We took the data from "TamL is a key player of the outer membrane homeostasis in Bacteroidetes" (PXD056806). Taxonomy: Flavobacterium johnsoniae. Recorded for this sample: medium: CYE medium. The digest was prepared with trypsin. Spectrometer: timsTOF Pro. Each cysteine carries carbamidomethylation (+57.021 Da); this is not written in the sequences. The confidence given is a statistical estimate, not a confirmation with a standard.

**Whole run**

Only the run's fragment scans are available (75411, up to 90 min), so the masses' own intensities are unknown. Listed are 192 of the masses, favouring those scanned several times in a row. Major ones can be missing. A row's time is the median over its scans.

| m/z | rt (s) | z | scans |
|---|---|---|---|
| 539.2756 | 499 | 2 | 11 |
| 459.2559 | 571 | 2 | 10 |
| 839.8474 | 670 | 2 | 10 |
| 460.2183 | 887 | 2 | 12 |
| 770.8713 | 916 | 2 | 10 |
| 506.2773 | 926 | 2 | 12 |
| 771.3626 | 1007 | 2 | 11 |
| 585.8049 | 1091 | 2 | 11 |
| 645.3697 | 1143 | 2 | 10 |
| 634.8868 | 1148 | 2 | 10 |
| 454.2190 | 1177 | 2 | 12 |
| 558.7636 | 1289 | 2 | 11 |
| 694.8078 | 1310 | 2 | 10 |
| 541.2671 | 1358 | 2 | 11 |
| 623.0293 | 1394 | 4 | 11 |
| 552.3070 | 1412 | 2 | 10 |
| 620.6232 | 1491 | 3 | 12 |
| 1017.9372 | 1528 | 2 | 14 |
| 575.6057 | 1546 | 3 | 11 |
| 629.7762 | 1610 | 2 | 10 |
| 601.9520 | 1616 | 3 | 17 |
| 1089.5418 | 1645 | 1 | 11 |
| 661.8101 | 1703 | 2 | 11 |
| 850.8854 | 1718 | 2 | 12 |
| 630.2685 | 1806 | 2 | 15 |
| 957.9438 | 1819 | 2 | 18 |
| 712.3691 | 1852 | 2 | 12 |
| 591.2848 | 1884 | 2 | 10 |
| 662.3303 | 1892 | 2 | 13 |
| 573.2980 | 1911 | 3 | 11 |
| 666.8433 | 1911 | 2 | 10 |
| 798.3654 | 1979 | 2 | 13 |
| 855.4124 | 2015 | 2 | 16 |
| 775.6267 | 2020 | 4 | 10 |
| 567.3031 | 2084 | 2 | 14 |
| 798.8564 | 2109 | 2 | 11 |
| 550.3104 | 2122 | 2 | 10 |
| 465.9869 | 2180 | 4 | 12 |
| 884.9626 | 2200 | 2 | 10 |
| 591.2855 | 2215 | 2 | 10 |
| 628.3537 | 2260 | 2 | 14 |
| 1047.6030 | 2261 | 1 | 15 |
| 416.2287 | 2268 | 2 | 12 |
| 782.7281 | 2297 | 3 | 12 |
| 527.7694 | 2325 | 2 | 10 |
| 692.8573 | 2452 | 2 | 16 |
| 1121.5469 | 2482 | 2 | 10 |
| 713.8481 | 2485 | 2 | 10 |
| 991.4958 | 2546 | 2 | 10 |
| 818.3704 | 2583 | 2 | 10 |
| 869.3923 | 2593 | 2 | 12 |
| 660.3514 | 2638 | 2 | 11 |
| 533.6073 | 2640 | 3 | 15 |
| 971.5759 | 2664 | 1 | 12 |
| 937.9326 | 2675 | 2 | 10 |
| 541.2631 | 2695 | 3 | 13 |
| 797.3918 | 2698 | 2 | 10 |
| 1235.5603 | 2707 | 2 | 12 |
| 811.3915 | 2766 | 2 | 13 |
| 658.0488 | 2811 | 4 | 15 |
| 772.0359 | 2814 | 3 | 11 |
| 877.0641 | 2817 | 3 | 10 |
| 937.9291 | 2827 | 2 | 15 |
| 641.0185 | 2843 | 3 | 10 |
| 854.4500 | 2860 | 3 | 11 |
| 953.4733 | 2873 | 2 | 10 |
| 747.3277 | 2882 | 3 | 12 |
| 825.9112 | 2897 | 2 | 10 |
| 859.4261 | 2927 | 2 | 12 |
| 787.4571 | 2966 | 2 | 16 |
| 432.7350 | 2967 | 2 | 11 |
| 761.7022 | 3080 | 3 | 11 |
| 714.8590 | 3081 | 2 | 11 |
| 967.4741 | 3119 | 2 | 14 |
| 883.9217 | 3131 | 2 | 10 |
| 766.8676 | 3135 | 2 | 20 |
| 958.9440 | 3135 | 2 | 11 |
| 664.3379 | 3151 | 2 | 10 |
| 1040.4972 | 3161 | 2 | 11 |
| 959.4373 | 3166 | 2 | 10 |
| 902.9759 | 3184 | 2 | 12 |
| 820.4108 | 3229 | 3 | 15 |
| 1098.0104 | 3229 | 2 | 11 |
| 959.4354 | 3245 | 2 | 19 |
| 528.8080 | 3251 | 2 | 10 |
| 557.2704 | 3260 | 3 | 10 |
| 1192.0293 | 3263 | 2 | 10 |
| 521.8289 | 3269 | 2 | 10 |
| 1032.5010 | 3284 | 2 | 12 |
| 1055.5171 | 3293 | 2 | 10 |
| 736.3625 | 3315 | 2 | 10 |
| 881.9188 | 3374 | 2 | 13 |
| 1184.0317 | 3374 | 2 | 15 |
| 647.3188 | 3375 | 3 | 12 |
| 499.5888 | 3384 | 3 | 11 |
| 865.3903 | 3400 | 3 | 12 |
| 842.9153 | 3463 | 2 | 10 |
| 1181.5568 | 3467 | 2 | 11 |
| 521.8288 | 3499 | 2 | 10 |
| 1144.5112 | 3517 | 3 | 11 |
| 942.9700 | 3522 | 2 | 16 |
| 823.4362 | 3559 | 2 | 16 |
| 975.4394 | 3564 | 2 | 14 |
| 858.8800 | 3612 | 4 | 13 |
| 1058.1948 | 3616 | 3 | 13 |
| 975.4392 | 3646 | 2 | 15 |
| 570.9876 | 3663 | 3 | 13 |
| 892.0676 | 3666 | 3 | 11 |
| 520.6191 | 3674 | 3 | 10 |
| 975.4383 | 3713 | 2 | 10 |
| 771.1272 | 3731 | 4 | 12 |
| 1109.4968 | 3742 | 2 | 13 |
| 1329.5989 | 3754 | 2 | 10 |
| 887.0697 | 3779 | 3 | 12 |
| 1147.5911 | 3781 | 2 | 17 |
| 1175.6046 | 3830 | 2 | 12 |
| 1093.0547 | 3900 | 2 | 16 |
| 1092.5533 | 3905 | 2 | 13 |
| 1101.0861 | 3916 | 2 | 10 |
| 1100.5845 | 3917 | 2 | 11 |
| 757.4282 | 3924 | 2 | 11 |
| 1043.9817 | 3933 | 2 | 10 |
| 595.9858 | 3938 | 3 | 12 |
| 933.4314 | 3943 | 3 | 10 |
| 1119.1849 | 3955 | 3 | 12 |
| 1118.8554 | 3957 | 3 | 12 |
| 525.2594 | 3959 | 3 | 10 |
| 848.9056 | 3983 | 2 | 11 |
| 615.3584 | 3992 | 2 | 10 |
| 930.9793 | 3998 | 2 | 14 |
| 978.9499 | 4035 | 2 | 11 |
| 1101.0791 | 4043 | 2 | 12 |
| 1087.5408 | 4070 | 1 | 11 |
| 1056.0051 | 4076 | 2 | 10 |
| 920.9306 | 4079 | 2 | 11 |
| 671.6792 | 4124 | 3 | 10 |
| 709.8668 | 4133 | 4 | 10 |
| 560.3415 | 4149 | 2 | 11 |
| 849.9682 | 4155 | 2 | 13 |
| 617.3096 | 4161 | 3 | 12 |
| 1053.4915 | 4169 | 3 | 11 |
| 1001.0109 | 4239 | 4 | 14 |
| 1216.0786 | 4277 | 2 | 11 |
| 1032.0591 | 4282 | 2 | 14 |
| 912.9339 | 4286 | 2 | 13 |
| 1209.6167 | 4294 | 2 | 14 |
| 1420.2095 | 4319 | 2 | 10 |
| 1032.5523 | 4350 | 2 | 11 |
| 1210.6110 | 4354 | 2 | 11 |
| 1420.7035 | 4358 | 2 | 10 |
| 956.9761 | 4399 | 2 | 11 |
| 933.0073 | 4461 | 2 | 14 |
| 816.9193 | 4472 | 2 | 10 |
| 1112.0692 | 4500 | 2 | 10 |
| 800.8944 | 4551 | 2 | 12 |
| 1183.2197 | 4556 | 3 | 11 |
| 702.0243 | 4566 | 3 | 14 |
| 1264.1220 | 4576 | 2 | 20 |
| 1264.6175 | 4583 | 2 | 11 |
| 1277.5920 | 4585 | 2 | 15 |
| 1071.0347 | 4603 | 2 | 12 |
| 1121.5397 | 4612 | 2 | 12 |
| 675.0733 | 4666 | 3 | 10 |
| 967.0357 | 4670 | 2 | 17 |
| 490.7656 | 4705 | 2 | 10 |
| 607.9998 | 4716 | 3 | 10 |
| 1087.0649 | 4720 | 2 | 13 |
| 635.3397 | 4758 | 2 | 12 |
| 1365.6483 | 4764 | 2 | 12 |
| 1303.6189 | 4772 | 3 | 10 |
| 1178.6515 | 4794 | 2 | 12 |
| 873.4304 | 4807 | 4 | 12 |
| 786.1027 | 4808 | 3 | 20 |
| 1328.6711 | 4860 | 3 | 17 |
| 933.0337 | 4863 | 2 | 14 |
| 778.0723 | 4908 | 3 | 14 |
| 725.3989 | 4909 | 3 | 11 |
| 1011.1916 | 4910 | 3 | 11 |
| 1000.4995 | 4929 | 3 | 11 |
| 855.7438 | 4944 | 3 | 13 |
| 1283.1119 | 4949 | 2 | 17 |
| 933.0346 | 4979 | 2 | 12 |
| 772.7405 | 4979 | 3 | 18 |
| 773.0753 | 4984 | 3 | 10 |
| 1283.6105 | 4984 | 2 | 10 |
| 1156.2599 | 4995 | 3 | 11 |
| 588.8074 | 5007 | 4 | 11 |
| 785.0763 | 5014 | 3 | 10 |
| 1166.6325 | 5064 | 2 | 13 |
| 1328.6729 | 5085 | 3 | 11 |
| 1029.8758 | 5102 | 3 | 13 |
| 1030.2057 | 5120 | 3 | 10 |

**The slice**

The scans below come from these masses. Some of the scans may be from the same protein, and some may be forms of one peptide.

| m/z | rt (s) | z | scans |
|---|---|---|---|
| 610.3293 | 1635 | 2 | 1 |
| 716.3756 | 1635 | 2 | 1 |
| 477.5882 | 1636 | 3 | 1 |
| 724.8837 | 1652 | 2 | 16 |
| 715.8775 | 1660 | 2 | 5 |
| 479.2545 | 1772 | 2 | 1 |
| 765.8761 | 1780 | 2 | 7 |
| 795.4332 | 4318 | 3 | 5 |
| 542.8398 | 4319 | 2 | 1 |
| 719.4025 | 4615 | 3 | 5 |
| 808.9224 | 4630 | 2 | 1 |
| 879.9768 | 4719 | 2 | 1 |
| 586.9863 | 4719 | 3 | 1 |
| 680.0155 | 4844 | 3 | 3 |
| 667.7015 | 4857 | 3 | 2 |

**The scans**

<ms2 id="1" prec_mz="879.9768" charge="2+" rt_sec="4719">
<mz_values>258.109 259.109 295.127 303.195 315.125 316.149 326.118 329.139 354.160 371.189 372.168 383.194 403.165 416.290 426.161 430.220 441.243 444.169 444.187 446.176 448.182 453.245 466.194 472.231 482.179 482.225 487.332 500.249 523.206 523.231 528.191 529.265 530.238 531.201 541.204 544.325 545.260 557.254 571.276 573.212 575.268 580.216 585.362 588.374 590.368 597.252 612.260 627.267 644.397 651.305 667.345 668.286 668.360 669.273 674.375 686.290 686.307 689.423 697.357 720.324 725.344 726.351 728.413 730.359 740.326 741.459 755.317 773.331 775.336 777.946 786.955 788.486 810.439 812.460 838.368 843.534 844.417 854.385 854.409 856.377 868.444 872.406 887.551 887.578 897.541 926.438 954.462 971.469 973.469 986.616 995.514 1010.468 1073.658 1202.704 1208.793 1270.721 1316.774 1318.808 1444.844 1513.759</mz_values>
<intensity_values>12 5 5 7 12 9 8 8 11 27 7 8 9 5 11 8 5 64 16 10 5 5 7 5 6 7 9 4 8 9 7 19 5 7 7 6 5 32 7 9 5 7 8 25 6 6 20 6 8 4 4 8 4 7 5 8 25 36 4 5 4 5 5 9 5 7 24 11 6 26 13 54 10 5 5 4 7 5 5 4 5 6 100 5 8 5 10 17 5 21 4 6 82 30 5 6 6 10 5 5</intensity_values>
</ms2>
Possible peptides:
1. DAQELESVVVTTALGVK 99%
Protein: SusC-like TonB-dependent receptor (Fjoh_0403, A5FMY7)
Identified fragments:
| m/z | ion |
|---|---|
| 258.109 | int. QE |
| 315.125 | b3 |
| 316.149 | int. ESV |
| 416.290 | y4 |
| 426.161 | b4-H2O |
| 444.169 | b4 |
| 487.332 | y5 |
| 529.265 | a5 |
| 557.254 | b5 |
| 588.374 | y6 |
| 668.286 | b6-H2O |
| 669.273 | b6-NH3 |
| 686.307 | b6 |
| 689.423 | y7 |
| 755.317 | b7-H2O |
| 773.331 | b7 |
| 777.946 | y15-H2O(2+) |
| 786.955 | y15(2+) |
| 788.486 | y8 |
| 854.385 | b8-H2O |
| 872.406 | b8 |
| 887.551 | y9 |
| 971.469 | b9 |
| 986.616 | y10 |
| 1073.658 | y11 |
| 1202.704 | y12 |
| 1444.844 | y14 |
| 1513.759 | b15 |

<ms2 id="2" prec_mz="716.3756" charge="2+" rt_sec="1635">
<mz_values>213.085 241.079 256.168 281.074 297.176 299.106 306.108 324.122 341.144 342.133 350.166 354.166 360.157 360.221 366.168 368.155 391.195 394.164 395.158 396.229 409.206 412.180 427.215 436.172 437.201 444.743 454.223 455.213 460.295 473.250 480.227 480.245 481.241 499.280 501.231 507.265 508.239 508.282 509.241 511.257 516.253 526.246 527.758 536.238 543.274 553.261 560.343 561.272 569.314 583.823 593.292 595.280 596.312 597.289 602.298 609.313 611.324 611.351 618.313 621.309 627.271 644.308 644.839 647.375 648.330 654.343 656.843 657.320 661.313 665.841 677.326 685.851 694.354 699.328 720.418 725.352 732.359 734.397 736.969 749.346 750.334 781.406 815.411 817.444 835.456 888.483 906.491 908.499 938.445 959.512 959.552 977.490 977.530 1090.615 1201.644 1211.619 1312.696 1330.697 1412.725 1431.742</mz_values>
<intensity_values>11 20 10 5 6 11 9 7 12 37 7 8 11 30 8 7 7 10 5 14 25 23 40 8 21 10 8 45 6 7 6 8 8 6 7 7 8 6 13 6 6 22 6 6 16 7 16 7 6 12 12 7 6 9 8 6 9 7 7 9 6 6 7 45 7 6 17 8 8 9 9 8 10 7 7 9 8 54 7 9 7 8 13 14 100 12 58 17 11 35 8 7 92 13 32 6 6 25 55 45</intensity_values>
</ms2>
Possible peptides:
1. TQ(-nh3)EIAATSSTVNVK 40%
2. none of these 60%
Protein: SusC-like TonB-dependent receptor (Fjoh_0403, A5FMY7), if the peptide is right
Identified fragments:
| m/z | ion |
|---|---|
| 213.085 | b2 |
| 256.168 | int. IAA |
| 324.122 | b3-H2O |
| 342.133 | b3 |
| 354.166 | int. Q(-nh3)EI |
| 360.221 | y3 |
| 437.201 | b4-H2O |
| 444.743 | y9-H2O(2+) |
| 455.213 | b4 |
| 508.239 | b5-H2O |
| 526.246 | b5 |
| 560.343 | y5 |
| 597.289 | b6 |
| 647.375 | y6 |
| 656.843 | y13-H2O(2+) |
| 657.320 | y13-NH3(2+) |
| 665.841 | y13(2+) |
| 734.397 | y7 |
| 817.444 | y8-H2O |
| 835.456 | y8 |
| 888.483 | y9-H2O |
| 906.491 | y9 |
| 959.512 | y10-H2O |
| 977.530 | y10 |
| 1090.615 | y11 |
| 1201.644 | y12-H2O |
| 1312.696 | y13-H2O |
| 1330.697 | y13 |
| 1431.742 | precursor |

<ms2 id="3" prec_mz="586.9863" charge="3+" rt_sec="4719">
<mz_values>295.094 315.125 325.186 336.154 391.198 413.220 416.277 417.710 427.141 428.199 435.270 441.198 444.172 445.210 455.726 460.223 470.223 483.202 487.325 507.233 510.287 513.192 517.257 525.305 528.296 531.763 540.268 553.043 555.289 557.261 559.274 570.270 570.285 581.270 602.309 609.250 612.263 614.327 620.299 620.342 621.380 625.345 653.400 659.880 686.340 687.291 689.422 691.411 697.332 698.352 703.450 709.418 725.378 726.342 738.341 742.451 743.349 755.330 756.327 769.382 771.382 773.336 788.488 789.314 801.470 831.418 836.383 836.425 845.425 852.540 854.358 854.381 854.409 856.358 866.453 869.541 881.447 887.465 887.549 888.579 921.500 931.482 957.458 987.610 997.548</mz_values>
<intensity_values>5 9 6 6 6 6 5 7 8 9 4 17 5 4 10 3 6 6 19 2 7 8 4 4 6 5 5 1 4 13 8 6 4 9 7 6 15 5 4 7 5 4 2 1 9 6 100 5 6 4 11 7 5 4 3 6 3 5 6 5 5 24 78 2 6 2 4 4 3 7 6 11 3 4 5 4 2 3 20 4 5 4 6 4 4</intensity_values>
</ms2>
Same neutral mass as scan 1, in a different charge state and at about the same time. Recurring here: that scan's b3, b4, b5, b7, y5, y7, y8 and y9.
Possible peptides:
1. DAQELESVVVTTALGVK 99%
Protein: SusC-like TonB-dependent receptor (Fjoh_0403, A5FMY7)
Identified fragments:
| m/z | ion |
|---|---|
| 315.125 | b3 |
| 427.141 | b4-NH3 |
| 435.270 | y9-H2O(2+) |
| 444.172 | b4 |
| 487.325 | y5 |
| 557.261 | b5 |
| 689.422 | y7 |
| 755.330 | b7-H2O |
| 773.336 | b7 |
| 788.488 | y8 |
| 854.381 | b8-H2O |
| 869.541 | y9-H2O |
| 887.549 | y9 |

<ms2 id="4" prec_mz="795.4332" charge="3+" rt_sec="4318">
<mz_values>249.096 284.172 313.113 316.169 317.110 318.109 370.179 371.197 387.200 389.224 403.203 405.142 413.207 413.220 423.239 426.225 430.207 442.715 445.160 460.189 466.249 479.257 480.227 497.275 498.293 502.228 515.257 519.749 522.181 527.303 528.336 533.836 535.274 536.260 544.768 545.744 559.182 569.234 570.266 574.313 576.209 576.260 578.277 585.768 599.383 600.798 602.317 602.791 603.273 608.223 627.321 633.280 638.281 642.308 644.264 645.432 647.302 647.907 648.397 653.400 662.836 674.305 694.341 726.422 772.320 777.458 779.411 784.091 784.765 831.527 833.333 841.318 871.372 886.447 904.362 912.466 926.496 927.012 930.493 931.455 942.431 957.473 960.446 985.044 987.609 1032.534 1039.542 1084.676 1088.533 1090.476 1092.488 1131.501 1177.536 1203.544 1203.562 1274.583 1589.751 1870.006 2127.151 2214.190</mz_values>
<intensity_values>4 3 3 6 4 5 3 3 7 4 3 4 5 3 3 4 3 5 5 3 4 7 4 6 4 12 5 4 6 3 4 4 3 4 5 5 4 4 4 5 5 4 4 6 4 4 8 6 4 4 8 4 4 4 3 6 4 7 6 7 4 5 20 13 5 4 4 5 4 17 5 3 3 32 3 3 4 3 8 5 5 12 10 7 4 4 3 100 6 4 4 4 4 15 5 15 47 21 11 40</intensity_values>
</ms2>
Possible peptides:
1. AVSGTVSDNAGMPLPGVSVLVKGTK 99%
Protein: SusC-like TonB-dependent receptor (Fjoh_0403, A5FMY7)
Identified fragments:
| m/z | ion |
|---|---|
| 317.110 | int. SDN |
| 497.275 | b6-H2O |
| 533.836 | y11-H2O(2+) |
| 599.383 | y12(2+) |
| 602.317 | b7 |
| 645.432 | y6 |
| 647.907 | y13(2+) |
| 777.458 | y16(2+) |
| 831.527 | y8 |
| 926.496 | y19-H2O(2+) |
| 927.012 | y19-NH3(2+) |
| 942.431 | b11-NH3 |
| 985.044 | y20(2+) |
| 987.609 | y10 |
| 1084.676 | y11 |
| 1090.476 | b12 |
| 1870.006 | y19 |
| 2127.151 | y22 |
| 2214.190 | y23 |

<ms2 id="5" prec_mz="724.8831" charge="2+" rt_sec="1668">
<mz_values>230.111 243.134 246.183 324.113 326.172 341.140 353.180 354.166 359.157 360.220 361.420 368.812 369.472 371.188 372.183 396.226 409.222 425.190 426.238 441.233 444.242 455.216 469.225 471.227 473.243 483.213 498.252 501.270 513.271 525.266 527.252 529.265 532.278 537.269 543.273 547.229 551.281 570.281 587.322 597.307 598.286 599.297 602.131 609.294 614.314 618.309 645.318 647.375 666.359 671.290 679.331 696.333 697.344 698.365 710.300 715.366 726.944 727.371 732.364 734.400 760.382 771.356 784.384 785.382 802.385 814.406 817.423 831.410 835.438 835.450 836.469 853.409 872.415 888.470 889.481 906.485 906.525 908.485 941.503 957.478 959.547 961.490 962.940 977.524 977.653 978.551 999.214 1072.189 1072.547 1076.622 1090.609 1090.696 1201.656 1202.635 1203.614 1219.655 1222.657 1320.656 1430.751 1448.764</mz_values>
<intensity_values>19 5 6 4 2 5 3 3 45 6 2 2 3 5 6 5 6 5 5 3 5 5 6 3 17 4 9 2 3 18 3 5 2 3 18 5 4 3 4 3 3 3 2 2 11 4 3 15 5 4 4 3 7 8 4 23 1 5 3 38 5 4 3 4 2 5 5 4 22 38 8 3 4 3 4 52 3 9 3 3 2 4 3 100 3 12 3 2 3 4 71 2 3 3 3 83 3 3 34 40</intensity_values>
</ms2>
Possible peptides:
1. TQEIAATSSTVNVK 99%
Protein: SusC-like TonB-dependent receptor (Fjoh_0403, A5FMY7)
Identified fragments:
| m/z | ion |
|---|---|
| 230.111 | b2 |
| 243.134 | int. EI |
| 246.183 | y2 |
| 341.140 | b3-H2O |
| 359.157 | b3 |
| 360.220 | y3 |
| 409.222 | y8-H2O(2+) |
| 455.216 | b4-NH3 |
| 525.266 | b5-H2O |
| 543.273 | b5 |
| 614.314 | b6 |
| 647.375 | y6 |
| 697.344 | b7-H2O |
| 715.366 | b7 |
| 734.400 | y7 |
| 784.384 | b8-H2O |
| 785.382 | b8-NH3 |
| 802.385 | b8 |
| 835.450 | y8 |
| 872.415 | b9-NH3 |
| 888.470 | y9-H2O |
| 906.485 | y9 |
| 977.524 | y10 |
| 1090.609 | y11 |
| 1201.656 | y12-H2O |
| 1202.635 | y12-NH3 |
| 1219.655 | y12 |
| 1448.764 | precursor |

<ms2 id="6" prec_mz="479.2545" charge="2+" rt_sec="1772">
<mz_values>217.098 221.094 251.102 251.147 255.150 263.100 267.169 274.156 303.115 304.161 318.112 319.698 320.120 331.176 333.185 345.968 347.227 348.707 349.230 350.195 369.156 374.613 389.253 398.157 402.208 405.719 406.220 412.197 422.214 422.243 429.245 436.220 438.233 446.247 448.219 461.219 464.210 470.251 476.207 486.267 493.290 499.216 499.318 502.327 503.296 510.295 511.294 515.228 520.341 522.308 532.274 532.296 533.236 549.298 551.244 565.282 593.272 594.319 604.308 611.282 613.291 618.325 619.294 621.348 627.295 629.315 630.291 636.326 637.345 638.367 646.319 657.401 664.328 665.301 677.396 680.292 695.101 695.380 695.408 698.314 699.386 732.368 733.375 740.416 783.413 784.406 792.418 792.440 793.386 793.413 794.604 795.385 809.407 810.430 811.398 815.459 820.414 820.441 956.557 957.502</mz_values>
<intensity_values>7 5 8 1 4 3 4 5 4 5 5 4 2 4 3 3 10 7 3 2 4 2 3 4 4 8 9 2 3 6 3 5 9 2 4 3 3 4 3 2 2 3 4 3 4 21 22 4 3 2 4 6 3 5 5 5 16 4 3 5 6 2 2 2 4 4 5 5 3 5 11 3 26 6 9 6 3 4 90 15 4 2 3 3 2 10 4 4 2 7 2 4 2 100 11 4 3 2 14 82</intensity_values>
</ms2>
Possible peptides:
1. FDGKYSIK 99%
Protein: SusC-like TonB-dependent receptor (Fjoh_0403, A5FMY7)
Identified fragments:
| m/z | ion |
|---|---|
| 251.102 | int. YS |
| 263.100 | b2 |
| 319.698 | y5(2+) |
| 320.120 | b3 |
| 347.227 | y3 |
| 405.719 | y7(2+) |
| 436.220 | int. GKYS |
| 448.219 | b4 |
| 470.251 | precursor-H2O(2+) |
| 510.295 | y4 |
| 593.272 | b5-H2O |
| 611.282 | b5 |
| 621.348 | y5-NH3 |
| 677.396 | y6-H2O |
| 680.292 | b6-H2O |
| 695.408 | y6 |
| 698.314 | b6 |
| 792.418 | y7-H2O |
| 793.386 | b7-H2O |
| 793.413 | y7-NH3 |
| 810.430 | y7 |
| 811.398 | b7 |
| 957.502 | precursor |

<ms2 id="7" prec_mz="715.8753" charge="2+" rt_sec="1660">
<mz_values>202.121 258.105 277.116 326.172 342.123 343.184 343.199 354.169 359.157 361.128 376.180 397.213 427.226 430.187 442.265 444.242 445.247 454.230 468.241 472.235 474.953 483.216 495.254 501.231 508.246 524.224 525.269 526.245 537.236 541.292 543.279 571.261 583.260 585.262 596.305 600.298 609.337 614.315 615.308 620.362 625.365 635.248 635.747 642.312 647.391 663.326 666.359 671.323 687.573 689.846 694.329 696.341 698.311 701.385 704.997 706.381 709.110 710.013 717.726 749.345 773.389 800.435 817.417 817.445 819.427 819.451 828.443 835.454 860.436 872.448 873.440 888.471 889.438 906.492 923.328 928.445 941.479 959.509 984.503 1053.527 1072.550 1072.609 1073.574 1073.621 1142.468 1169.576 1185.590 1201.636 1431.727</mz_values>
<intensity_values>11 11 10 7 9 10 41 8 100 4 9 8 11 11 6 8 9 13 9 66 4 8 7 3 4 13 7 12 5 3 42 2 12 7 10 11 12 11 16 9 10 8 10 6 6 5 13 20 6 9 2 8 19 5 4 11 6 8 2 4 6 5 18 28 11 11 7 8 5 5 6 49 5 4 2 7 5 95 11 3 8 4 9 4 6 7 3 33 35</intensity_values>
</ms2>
Possible peptides:
1. TQEIAATSST(-h2o)VNVK 30%
2. TQEIAAT(-h2o)SSTVNVK 25%
3. TQEIAATSS(-h2o)TVNVK 15%
4. TQEIAATS(-h2o)STVNVK 15%
Protein: SusC-like TonB-dependent receptor (Fjoh_0403, A5FMY7)
Identified fragments (first sequence):
| m/z | ion |
|---|---|
| 202.121 | a2 |
| 342.123 | b3-NH3 |
| 343.199 | y3-NH3 |
| 359.157 | b3 |
| 442.265 | y4-NH3 |
| 454.230 | b4-H2O |
| 472.235 | b4 |
| 525.269 | b5-H2O |
| 526.245 | b5-NH3 |
| 543.279 | b5 |
| 596.305 | b6-H2O |
| 614.315 | b6 |
| 817.445 | y8 |
| 888.471 | y9 |
| 889.438 | b9 |
| 959.509 | y10 |
| 1053.527 | b11-H2O |
| 1072.609 | y11 |
| 1073.621 | y11 iso1 |
| 1185.590 | b12 |
| 1201.636 | y12 |

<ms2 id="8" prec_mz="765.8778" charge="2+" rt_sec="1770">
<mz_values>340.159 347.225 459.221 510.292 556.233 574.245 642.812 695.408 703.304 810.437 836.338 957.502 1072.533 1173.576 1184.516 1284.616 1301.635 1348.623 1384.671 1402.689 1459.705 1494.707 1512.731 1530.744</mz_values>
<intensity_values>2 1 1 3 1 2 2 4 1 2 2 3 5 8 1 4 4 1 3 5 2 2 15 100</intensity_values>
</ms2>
Against scan 6, the neutral mass is about 573.25 Da heavier. Shared peaks include scan 6's y3, y4, y6 and y7. Moved by the same mass: that scan's b2 to 836.338 (b8 here), b5 to 1184.516 (b11 here).
Possible peptides:
1. AGTQTDFDGKYSIK 99%
Protein: SusC-like TonB-dependent receptor (Fjoh_0403, A5FMY7)
Identified fragments:
| m/z | ion |
|---|---|
| 340.159 | b4-H2O |
| 347.225 | y3 |
| 459.221 | b5 |
| 510.292 | y4 |
| 556.233 | b6-H2O |
| 574.245 | b6 |
| 642.812 | y11-NH3(2+) |
| 695.408 | y6 |
| 703.304 | b7-H2O |
| 810.437 | y7 |
| 836.338 | b8 |
| 957.502 | y8 |
| 1072.533 | y9 |
| 1173.576 | y10 |
| 1184.516 | b11 |
| 1284.616 | y11-NH3 |
| 1301.635 | y11 |
| 1384.671 | y12-H2O |
| 1402.689 | y12 |
| 1459.705 | y13 |
| 1530.744 | precursor |

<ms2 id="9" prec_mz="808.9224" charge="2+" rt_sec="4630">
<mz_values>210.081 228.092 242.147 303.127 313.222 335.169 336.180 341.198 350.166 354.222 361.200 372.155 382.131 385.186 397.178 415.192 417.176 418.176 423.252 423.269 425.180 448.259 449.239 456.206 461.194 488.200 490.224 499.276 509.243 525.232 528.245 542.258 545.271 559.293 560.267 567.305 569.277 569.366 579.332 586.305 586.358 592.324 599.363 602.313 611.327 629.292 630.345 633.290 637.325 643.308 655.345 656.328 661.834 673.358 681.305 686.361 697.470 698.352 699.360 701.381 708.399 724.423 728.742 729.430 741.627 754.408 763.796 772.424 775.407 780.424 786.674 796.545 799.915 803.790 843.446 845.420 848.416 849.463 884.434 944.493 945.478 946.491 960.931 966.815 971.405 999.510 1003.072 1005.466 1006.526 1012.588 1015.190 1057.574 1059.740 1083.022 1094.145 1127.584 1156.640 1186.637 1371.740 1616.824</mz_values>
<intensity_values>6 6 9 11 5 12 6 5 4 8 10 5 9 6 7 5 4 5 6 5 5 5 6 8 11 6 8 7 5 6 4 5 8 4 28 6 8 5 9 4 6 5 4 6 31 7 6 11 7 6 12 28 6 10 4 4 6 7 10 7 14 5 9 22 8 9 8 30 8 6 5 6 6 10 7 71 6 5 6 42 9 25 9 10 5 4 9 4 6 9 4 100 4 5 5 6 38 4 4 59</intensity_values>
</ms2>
Possible peptides:
1. ASSSQVLVFSYIGMK 99%
Protein: SusC-like TonB-dependent receptor (Fjoh_0403, A5FMY7)
Identified fragments:
| m/z | ion |
|---|---|
| 335.169 | y3 |
| 448.259 | y4 |
| 461.194 | b5 |
| 542.258 | b6-H2O |
| 560.267 | b6 |
| 611.327 | y5 |
| 655.345 | b7-H2O |
| 656.328 | b7-NH3 |
| 673.358 | b7 |
| 686.361 | y12(2+) |
| 698.352 | y6 |
| 754.408 | b8-H2O |
| 772.424 | b8 |
| 799.915 | precursor-H2O(2+) |
| 845.420 | y7 |
| 944.493 | y8 |
| 1006.526 | b10 |
| 1057.574 | y9 |
| 1156.640 | y10 |
| 1371.740 | y12 |
| 1616.824 | precursor |

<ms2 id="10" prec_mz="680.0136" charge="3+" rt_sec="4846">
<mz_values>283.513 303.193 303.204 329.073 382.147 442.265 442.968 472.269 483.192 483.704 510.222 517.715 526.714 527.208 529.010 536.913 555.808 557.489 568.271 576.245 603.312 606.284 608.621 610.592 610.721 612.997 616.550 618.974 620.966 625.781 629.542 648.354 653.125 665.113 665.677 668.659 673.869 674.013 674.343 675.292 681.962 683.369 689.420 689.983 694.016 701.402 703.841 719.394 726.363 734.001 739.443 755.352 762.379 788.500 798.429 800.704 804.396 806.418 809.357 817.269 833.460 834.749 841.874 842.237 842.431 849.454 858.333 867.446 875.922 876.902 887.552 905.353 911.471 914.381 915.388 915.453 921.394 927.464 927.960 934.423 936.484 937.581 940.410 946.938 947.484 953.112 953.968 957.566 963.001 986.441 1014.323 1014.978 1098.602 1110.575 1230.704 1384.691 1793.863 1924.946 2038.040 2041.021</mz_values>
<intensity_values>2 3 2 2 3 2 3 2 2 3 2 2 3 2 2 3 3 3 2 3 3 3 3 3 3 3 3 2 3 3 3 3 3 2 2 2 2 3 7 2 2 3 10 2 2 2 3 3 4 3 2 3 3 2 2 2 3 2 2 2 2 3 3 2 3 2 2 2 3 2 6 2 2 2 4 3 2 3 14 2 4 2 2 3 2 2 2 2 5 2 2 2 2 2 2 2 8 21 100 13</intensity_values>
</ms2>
Possible peptides:
1. LAGDAQELESVVVTTALGVK with a calcium ion in place of two protons (+37.947 Da) (unlocalised) 40%
2. none of these 60%
Protein: SusC-like TonB-dependent receptor (Fjoh_0403, A5FMY7), if the peptide is right
Identified fragments:
| m/z | ion |
|---|---|
| 303.204 | y3 |
| 674.013 | precursor-H2O(3+) |
| 674.343 | precursor-NH3(3+) |
| 689.420 | y7 |
| 788.500 | y8 |
| 887.552 | y9 |
| 927.464 | y18(2+) |
| 953.968 | y19-H2O(2+) |
| 1924.946 | y19 |
| 2038.040 | precursor |

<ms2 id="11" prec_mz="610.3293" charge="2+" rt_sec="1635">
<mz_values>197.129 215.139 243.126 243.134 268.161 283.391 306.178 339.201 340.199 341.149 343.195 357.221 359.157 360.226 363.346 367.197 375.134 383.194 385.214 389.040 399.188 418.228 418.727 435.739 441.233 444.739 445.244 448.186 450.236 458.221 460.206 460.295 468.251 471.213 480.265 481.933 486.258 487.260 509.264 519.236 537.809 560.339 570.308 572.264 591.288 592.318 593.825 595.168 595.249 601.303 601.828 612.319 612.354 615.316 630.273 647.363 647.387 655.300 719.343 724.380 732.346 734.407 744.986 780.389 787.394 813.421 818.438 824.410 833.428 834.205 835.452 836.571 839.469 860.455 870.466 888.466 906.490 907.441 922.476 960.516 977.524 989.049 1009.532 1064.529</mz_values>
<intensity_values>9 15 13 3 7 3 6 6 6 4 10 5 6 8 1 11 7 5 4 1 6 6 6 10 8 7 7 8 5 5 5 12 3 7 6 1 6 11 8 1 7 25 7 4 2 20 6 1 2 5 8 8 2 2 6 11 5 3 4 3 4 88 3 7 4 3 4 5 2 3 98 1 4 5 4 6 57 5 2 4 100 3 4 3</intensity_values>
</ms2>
Compared with scan 5, the neutral mass is about 229.11 Da lighter. Recurring here: scan 5's y3, y6, y7, y8, y9 and y10. Moved by the same mass: scan 5's b6 to 385.214 (b4 here), b7 to 486.258 (b5 here).
Possible peptides:
1. EIAATSSTVNVK 99%
Protein: SusC-like TonB-dependent receptor (Fjoh_0403, A5FMY7)
Identified fragments:
| m/z | ion |
|---|---|
| 215.139 | a2 |
| 243.134 | b2 |
| 343.195 | y3-NH3 |
| 360.226 | y3 |
| 367.197 | b4-H2O |
| 385.214 | b4 |
| 418.228 | y8(2+) |
| 444.739 | y9-H2O(2+) |
| 445.244 | y9-NH3(2+) |
| 468.251 | b5-H2O |
| 480.265 | y10-H2O(2+) |
| 486.258 | b5 |
| 560.339 | y5 |
| 601.828 | precursor-NH3(2+) |
| 647.363 | y6 |
| 734.407 | y7 |
| 818.438 | y8-NH3 |
| 835.452 | y8 |
| 888.466 | y9-H2O |
| 906.490 | y9 |
| 960.516 | y10-NH3 |
| 977.524 | y10 |

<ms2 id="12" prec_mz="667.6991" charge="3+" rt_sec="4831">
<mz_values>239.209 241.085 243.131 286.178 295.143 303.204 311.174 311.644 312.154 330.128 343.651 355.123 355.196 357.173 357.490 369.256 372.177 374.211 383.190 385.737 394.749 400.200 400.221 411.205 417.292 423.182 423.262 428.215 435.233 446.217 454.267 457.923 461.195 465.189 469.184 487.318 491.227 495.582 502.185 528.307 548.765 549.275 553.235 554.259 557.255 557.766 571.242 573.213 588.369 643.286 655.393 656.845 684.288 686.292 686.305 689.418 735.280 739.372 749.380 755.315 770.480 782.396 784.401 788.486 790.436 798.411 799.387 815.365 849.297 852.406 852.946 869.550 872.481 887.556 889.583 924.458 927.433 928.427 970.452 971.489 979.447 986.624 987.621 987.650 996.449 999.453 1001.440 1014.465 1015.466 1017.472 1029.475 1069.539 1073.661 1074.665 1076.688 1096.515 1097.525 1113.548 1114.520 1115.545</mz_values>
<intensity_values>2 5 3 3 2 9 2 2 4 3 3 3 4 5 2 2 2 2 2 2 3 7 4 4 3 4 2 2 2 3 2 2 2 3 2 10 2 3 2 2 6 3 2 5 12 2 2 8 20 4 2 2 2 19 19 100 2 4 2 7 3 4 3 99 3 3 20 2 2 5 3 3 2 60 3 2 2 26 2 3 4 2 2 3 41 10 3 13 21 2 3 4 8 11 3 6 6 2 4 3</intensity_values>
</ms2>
Against scan 1, this peptide measures about 242.14 Da heavier. The peaks in common include scan 1's y6, y7, y8, y9, y10 and y11. Moved by the same mass: scan 1's b3 to 557.255 (b6 here), b4 to 686.305 (b7 here), b5 to 799.387 (b8 here), b6 to 928.427 (b9 here), b7 to 1015.466 (b10 here).
Possible peptides:
1. LAGDAQ(deam)ELESVVVTTALGVK 98%
Protein: SusC-like TonB-dependent receptor (Fjoh_0403, A5FMY7)
Identified fragments:
| m/z | ion |
|---|---|
| 286.178 | y3-NH3 |
| 303.204 | y3 |
| 330.128 | int. AQ(deam)E |
| 357.173 | b4 |
| 372.177 | int. Q(deam)EL |
| 385.737 | y8-H2O(2+) |
| 394.749 | y8(2+) |
| 400.221 | a5 |
| 428.215 | b5 |
| 487.318 | y5 |
| 557.255 | b6 |
| 588.369 | y6 |
| 686.305 | b7 |
| 689.418 | y7 |
| 770.480 | y8-H2O |
| 788.486 | y8 |
| 799.387 | b8 |
| 869.550 | y9-H2O |
| 887.556 | y9 |
| 928.427 | b9 |
| 986.624 | y10 |
| 987.621 | y10 iso1 |
| 1015.466 | b10 |
| 1073.661 | y11 |
| 1074.665 | y11 iso1 |
| 1096.515 | b11-H2O |
| 1097.525 | b11-H2O iso1 |
| 1114.520 | b11 |

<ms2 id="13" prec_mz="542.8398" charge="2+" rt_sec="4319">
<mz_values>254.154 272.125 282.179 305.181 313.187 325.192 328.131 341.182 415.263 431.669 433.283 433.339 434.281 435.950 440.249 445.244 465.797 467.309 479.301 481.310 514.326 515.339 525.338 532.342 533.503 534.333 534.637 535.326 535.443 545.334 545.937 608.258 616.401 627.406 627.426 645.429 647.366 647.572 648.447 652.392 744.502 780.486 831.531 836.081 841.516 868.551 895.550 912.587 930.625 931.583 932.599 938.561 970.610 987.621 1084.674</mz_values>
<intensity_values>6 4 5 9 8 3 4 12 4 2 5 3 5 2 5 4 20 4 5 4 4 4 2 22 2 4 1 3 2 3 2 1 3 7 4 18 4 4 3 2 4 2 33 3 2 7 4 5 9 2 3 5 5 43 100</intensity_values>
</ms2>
Relative to scan 4, this peptide measures about 1299.61 Da lighter. The peaks in common include that scan's y6, y8 and y10.
Possible peptides:
1. PGVSVLVKGTK 99%
Protein: SusC-like TonB-dependent receptor (Fjoh_0403, A5FMY7)
Identified fragments:
| m/z | ion |
|---|---|
| 254.154 | b3 |
| 305.181 | y3 |
| 313.187 | a4 |
| 341.182 | b4 |
| 415.263 | y4-H2O |
| 433.283 | y4 |
| 440.249 | b5 |
| 465.797 | y9(2+) |
| 514.326 | y5-H2O |
| 532.342 | y5 |
| 534.333 | precursor-NH3(2+) |
| 535.326 | b6-H2O |
| 627.426 | y6-H2O |
| 645.429 | y6 |
| 652.392 | b7 |
| 744.502 | y7 |
| 780.486 | b8 |
| 831.531 | y8 |
| 912.587 | y9-H2O |
| 938.561 | b10 |
| 970.610 | y10-NH3 |
| 987.621 | y10 |
| 1084.674 | precursor |

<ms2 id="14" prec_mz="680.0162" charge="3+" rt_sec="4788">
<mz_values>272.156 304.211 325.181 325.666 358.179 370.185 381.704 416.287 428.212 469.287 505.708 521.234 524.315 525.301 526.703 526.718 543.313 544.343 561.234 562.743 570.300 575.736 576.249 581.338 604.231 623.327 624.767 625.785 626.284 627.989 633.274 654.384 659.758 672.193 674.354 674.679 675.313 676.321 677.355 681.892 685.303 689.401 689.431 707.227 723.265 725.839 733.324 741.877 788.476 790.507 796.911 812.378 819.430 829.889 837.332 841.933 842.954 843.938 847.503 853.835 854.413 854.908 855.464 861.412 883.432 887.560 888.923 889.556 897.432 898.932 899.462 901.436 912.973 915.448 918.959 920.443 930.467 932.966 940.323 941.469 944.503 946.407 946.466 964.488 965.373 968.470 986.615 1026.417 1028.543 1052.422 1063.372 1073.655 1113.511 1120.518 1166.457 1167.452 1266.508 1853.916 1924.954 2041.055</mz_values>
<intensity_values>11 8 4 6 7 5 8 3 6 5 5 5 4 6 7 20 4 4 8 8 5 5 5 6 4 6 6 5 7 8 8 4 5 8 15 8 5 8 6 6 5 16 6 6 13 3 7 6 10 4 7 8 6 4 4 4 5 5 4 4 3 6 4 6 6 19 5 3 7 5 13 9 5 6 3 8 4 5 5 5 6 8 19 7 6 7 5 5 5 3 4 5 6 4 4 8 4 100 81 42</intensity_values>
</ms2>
Relative to scan 12, the neutral mass is about 36.95 Da heavier. Shared peaks include that scan's b5, y7, y8, y9, y10 and y11. Shifted by that mass: that scan's b9 to 965.373, b10 to 1052.422.
Possible peptides:
1. LAGDAQELESVVVTTALGVK + a calcium ion in place of two protons (+37.947 Da) (site open) 90%
Protein: SusC-like TonB-dependent receptor (Fjoh_0403, A5FMY7)
Identified fragments:
| m/z | ion |
|---|---|
| 416.287 | y4 |
| 428.212 | b5 |
| 674.354 | precursor-NH3(3+) |
| 677.355 | y13(2+) |
| 685.303 | b7 |
| 689.431 | y7 |
| 741.877 | y14(2+) |
| 788.476 | y8 |
| 796.911 | y15-H2O(2+) |
| 887.560 | y9 |
| 918.959 | y18-NH3(2+) |
| 965.373 | b9 |
| 986.615 | y10 |
| 1052.422 | b10 |
| 1073.655 | y11 |
| 1853.916 | y18 |
| 1924.954 | y19 |

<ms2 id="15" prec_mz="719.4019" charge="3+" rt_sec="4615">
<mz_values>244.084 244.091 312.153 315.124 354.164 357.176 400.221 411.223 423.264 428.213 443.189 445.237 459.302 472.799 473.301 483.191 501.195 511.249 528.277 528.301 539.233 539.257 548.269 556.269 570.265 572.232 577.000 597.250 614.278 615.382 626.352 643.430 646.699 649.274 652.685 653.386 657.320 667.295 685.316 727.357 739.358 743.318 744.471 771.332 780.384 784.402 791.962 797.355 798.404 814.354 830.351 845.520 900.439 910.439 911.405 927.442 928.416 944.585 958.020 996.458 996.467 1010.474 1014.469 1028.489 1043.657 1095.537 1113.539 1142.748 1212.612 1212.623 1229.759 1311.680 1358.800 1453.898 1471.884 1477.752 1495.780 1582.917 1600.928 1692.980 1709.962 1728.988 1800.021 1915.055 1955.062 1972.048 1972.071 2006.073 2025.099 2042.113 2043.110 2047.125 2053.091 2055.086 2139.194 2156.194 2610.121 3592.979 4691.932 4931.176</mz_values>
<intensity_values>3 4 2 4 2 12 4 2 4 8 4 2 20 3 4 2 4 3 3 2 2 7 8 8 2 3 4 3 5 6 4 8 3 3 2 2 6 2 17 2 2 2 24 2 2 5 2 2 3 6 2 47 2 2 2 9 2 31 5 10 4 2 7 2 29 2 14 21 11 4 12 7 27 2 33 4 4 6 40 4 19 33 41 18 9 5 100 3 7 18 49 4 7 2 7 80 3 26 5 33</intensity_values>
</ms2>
Against scan 14, this peptide measures about 118.16 Da heavier. The peaks in common include that scan's b5 and b7. Shifted by that mass: scan 14's y18 to 1972.071 (y19 here), y19 to 2043.110 (y20 here).
Possible peptides:
1. LAGDAQELESVVVTTALGVKR 99%
Protein: SusC-like TonB-dependent receptor (Fjoh_0403, A5FMY7)
Identified fragments:
| m/z | ion |
|---|---|
| 244.091 | int. AGD |
| 357.176 | b4 |
| 400.221 | a5 |
| 423.264 | y8(2+) |
| 428.213 | b5 |
| 459.302 | y4 |
| 472.799 | y9(2+) |
| 528.277 | a6 |
| 556.269 | b6 |
| 615.382 | y12(2+) |
| 643.430 | y6 |
| 657.320 | a7 |
| 685.316 | b7 |
| 744.471 | y7 |
| 780.384 | b8-H2O |
| 791.962 | y15-H2O(2+) |
| 798.404 | b8 |
| 845.520 | y8 |
| 927.442 | b9 |
| 944.585 | y9 |
| 958.020 | y18(2+) |
| 996.467 | b10-H2O |
| 1014.469 | b10 |
| 1043.657 | y10 |
| 1095.537 | b11-H2O |
| 1113.539 | b11 |
| 1212.612 | b12 |
| 1229.759 | y12 |
| 1311.680 | b13 |
| 1358.800 | y13 |
| 1471.884 | y14 |
| 1582.917 | y15-H2O |
| 1600.928 | y15 |
| 1728.988 | y16 |
| 1800.021 | y17 |
| 1915.055 | y18 |
| 1955.062 | y19-NH3 |
| 1972.071 | y19 |
| 2025.099 | y20-H2O |
| 2043.110 | y20 |
| 2156.194 | precursor |

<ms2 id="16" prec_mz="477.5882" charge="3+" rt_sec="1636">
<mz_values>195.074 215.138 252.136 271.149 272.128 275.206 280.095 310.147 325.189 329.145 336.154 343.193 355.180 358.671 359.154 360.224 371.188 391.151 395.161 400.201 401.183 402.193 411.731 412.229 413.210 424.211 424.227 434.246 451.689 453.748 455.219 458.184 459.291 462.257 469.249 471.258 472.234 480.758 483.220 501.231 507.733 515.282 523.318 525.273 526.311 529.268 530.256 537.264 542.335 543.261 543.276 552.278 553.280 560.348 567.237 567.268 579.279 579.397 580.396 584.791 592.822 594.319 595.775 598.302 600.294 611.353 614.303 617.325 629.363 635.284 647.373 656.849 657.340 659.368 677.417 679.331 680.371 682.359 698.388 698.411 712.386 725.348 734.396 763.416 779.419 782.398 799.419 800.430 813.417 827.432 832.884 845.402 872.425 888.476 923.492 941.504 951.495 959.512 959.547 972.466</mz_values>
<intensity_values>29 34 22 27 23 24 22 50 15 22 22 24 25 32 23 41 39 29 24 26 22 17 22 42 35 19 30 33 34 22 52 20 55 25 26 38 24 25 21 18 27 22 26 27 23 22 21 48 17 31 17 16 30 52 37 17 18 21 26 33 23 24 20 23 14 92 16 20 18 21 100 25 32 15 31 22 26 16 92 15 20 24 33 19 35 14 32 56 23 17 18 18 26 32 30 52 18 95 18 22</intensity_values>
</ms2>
Compared with scan 5, this peptide measures about 18.01 Da lighter. The peaks in common include scan 5's b3, b5, b6, y3, y6 and y7. Shifted by that mass: that scan's y9 to 888.476, y10 to 959.512.
Possible peptides:
1. TQEIAAT(-h2o)SSTVNVK 80%
2. TQEIAATS(-h2o)STVNVK 5%
3. none of these 15%
Protein: SusC-like TonB-dependent receptor (Fjoh_0403, A5FMY7)
Identified fragments (first sequence):
| m/z | ion |
|---|---|
| 329.145 | int. AT(-h2o)SS |
| 343.193 | y3-NH3 |
| 359.154 | b3 |
| 360.224 | y3 |
| 455.219 | b4-NH3 |
| 459.291 | y4 |
| 471.258 | y10-H2O(2+) |
| 472.234 | b4 |
| 515.282 | a5 |
| 525.273 | b5-H2O |
| 542.335 | y5-H2O |
| 543.276 | b5 |
| 560.348 | y5 |
| 592.822 | y12-NH3(2+) |
| 614.303 | b6 |
| 629.363 | y6-H2O |
| 647.373 | y6 |
| 656.849 | y13-NH3(2+) |
| 679.331 | b7-H2O |
| 734.396 | y7 |
| 799.419 | y8-H2O |
| 800.430 | y8-NH3 |
| 888.476 | y9 |
| 941.504 | y10-H2O |
| 959.512 | y10 |
| 972.466 | b10 |

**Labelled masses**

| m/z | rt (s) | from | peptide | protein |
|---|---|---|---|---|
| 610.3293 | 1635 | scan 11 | EIAATSSTVNVK | SusC-like TonB-dependent receptor (A5FMY7) |
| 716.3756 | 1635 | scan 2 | TQ(-nh3)EIAATSSTVNVK (only a guess) | SusC-like TonB-dependent receptor (A5FMY7), if the peptide is right |
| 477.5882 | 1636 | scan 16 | TQEIAAT(-h2o)SSTVNVK (site uncertain) | SusC-like TonB-dependent receptor (A5FMY7) |
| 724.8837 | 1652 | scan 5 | TQEIAATSSTVNVK | SusC-like TonB-dependent receptor (A5FMY7) |
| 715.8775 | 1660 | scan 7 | TQEIAATSST(-h2o)VNVK (site uncertain) | SusC-like TonB-dependent receptor (A5FMY7) |
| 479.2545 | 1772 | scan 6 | FDGKYSIK | SusC-like TonB-dependent receptor (A5FMY7) |
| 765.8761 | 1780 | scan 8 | AGTQTDFDGKYSIK | SusC-like TonB-dependent receptor (A5FMY7) |
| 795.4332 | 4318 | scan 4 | AVSGTVSDNAGMPLPGVSVLVKGTK | SusC-like TonB-dependent receptor (A5FMY7) |
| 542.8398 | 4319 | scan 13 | PGVSVLVKGTK | SusC-like TonB-dependent receptor (A5FMY7) |
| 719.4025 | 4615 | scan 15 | LAGDAQELESVVVTTALGVKR | SusC-like TonB-dependent receptor (A5FMY7) |
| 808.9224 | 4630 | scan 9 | ASSSQVLVFSYIGMK | SusC-like TonB-dependent receptor (A5FMY7) |
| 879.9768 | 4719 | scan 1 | DAQELESVVVTTALGVK | SusC-like TonB-dependent receptor (A5FMY7) |
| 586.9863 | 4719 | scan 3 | DAQELESVVVTTALGVK | SusC-like TonB-dependent receptor (A5FMY7) |
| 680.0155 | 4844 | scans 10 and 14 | LAGDAQELESVVVTTALGVK + a calcium ion in place of two protons (+37.947 Da) (site open) | SusC-like TonB-dependent receptor (A5FMY7) |
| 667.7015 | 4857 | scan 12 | LAGDAQ(deam)ELESVVVTTALGVK | SusC-like TonB-dependent receptor (A5FMY7) |

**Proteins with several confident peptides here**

- Scans 1, 3, 4, 5, 6, 7, 8, 9, 11, 12, 13, 14, 15 and 16: 10 peptides of SusC-like TonB-dependent receptor (Fjoh_0403, A5FMY7). These scans cover residues 26-114 of its 1083 residues. Scans 2 and 10 may belong here too.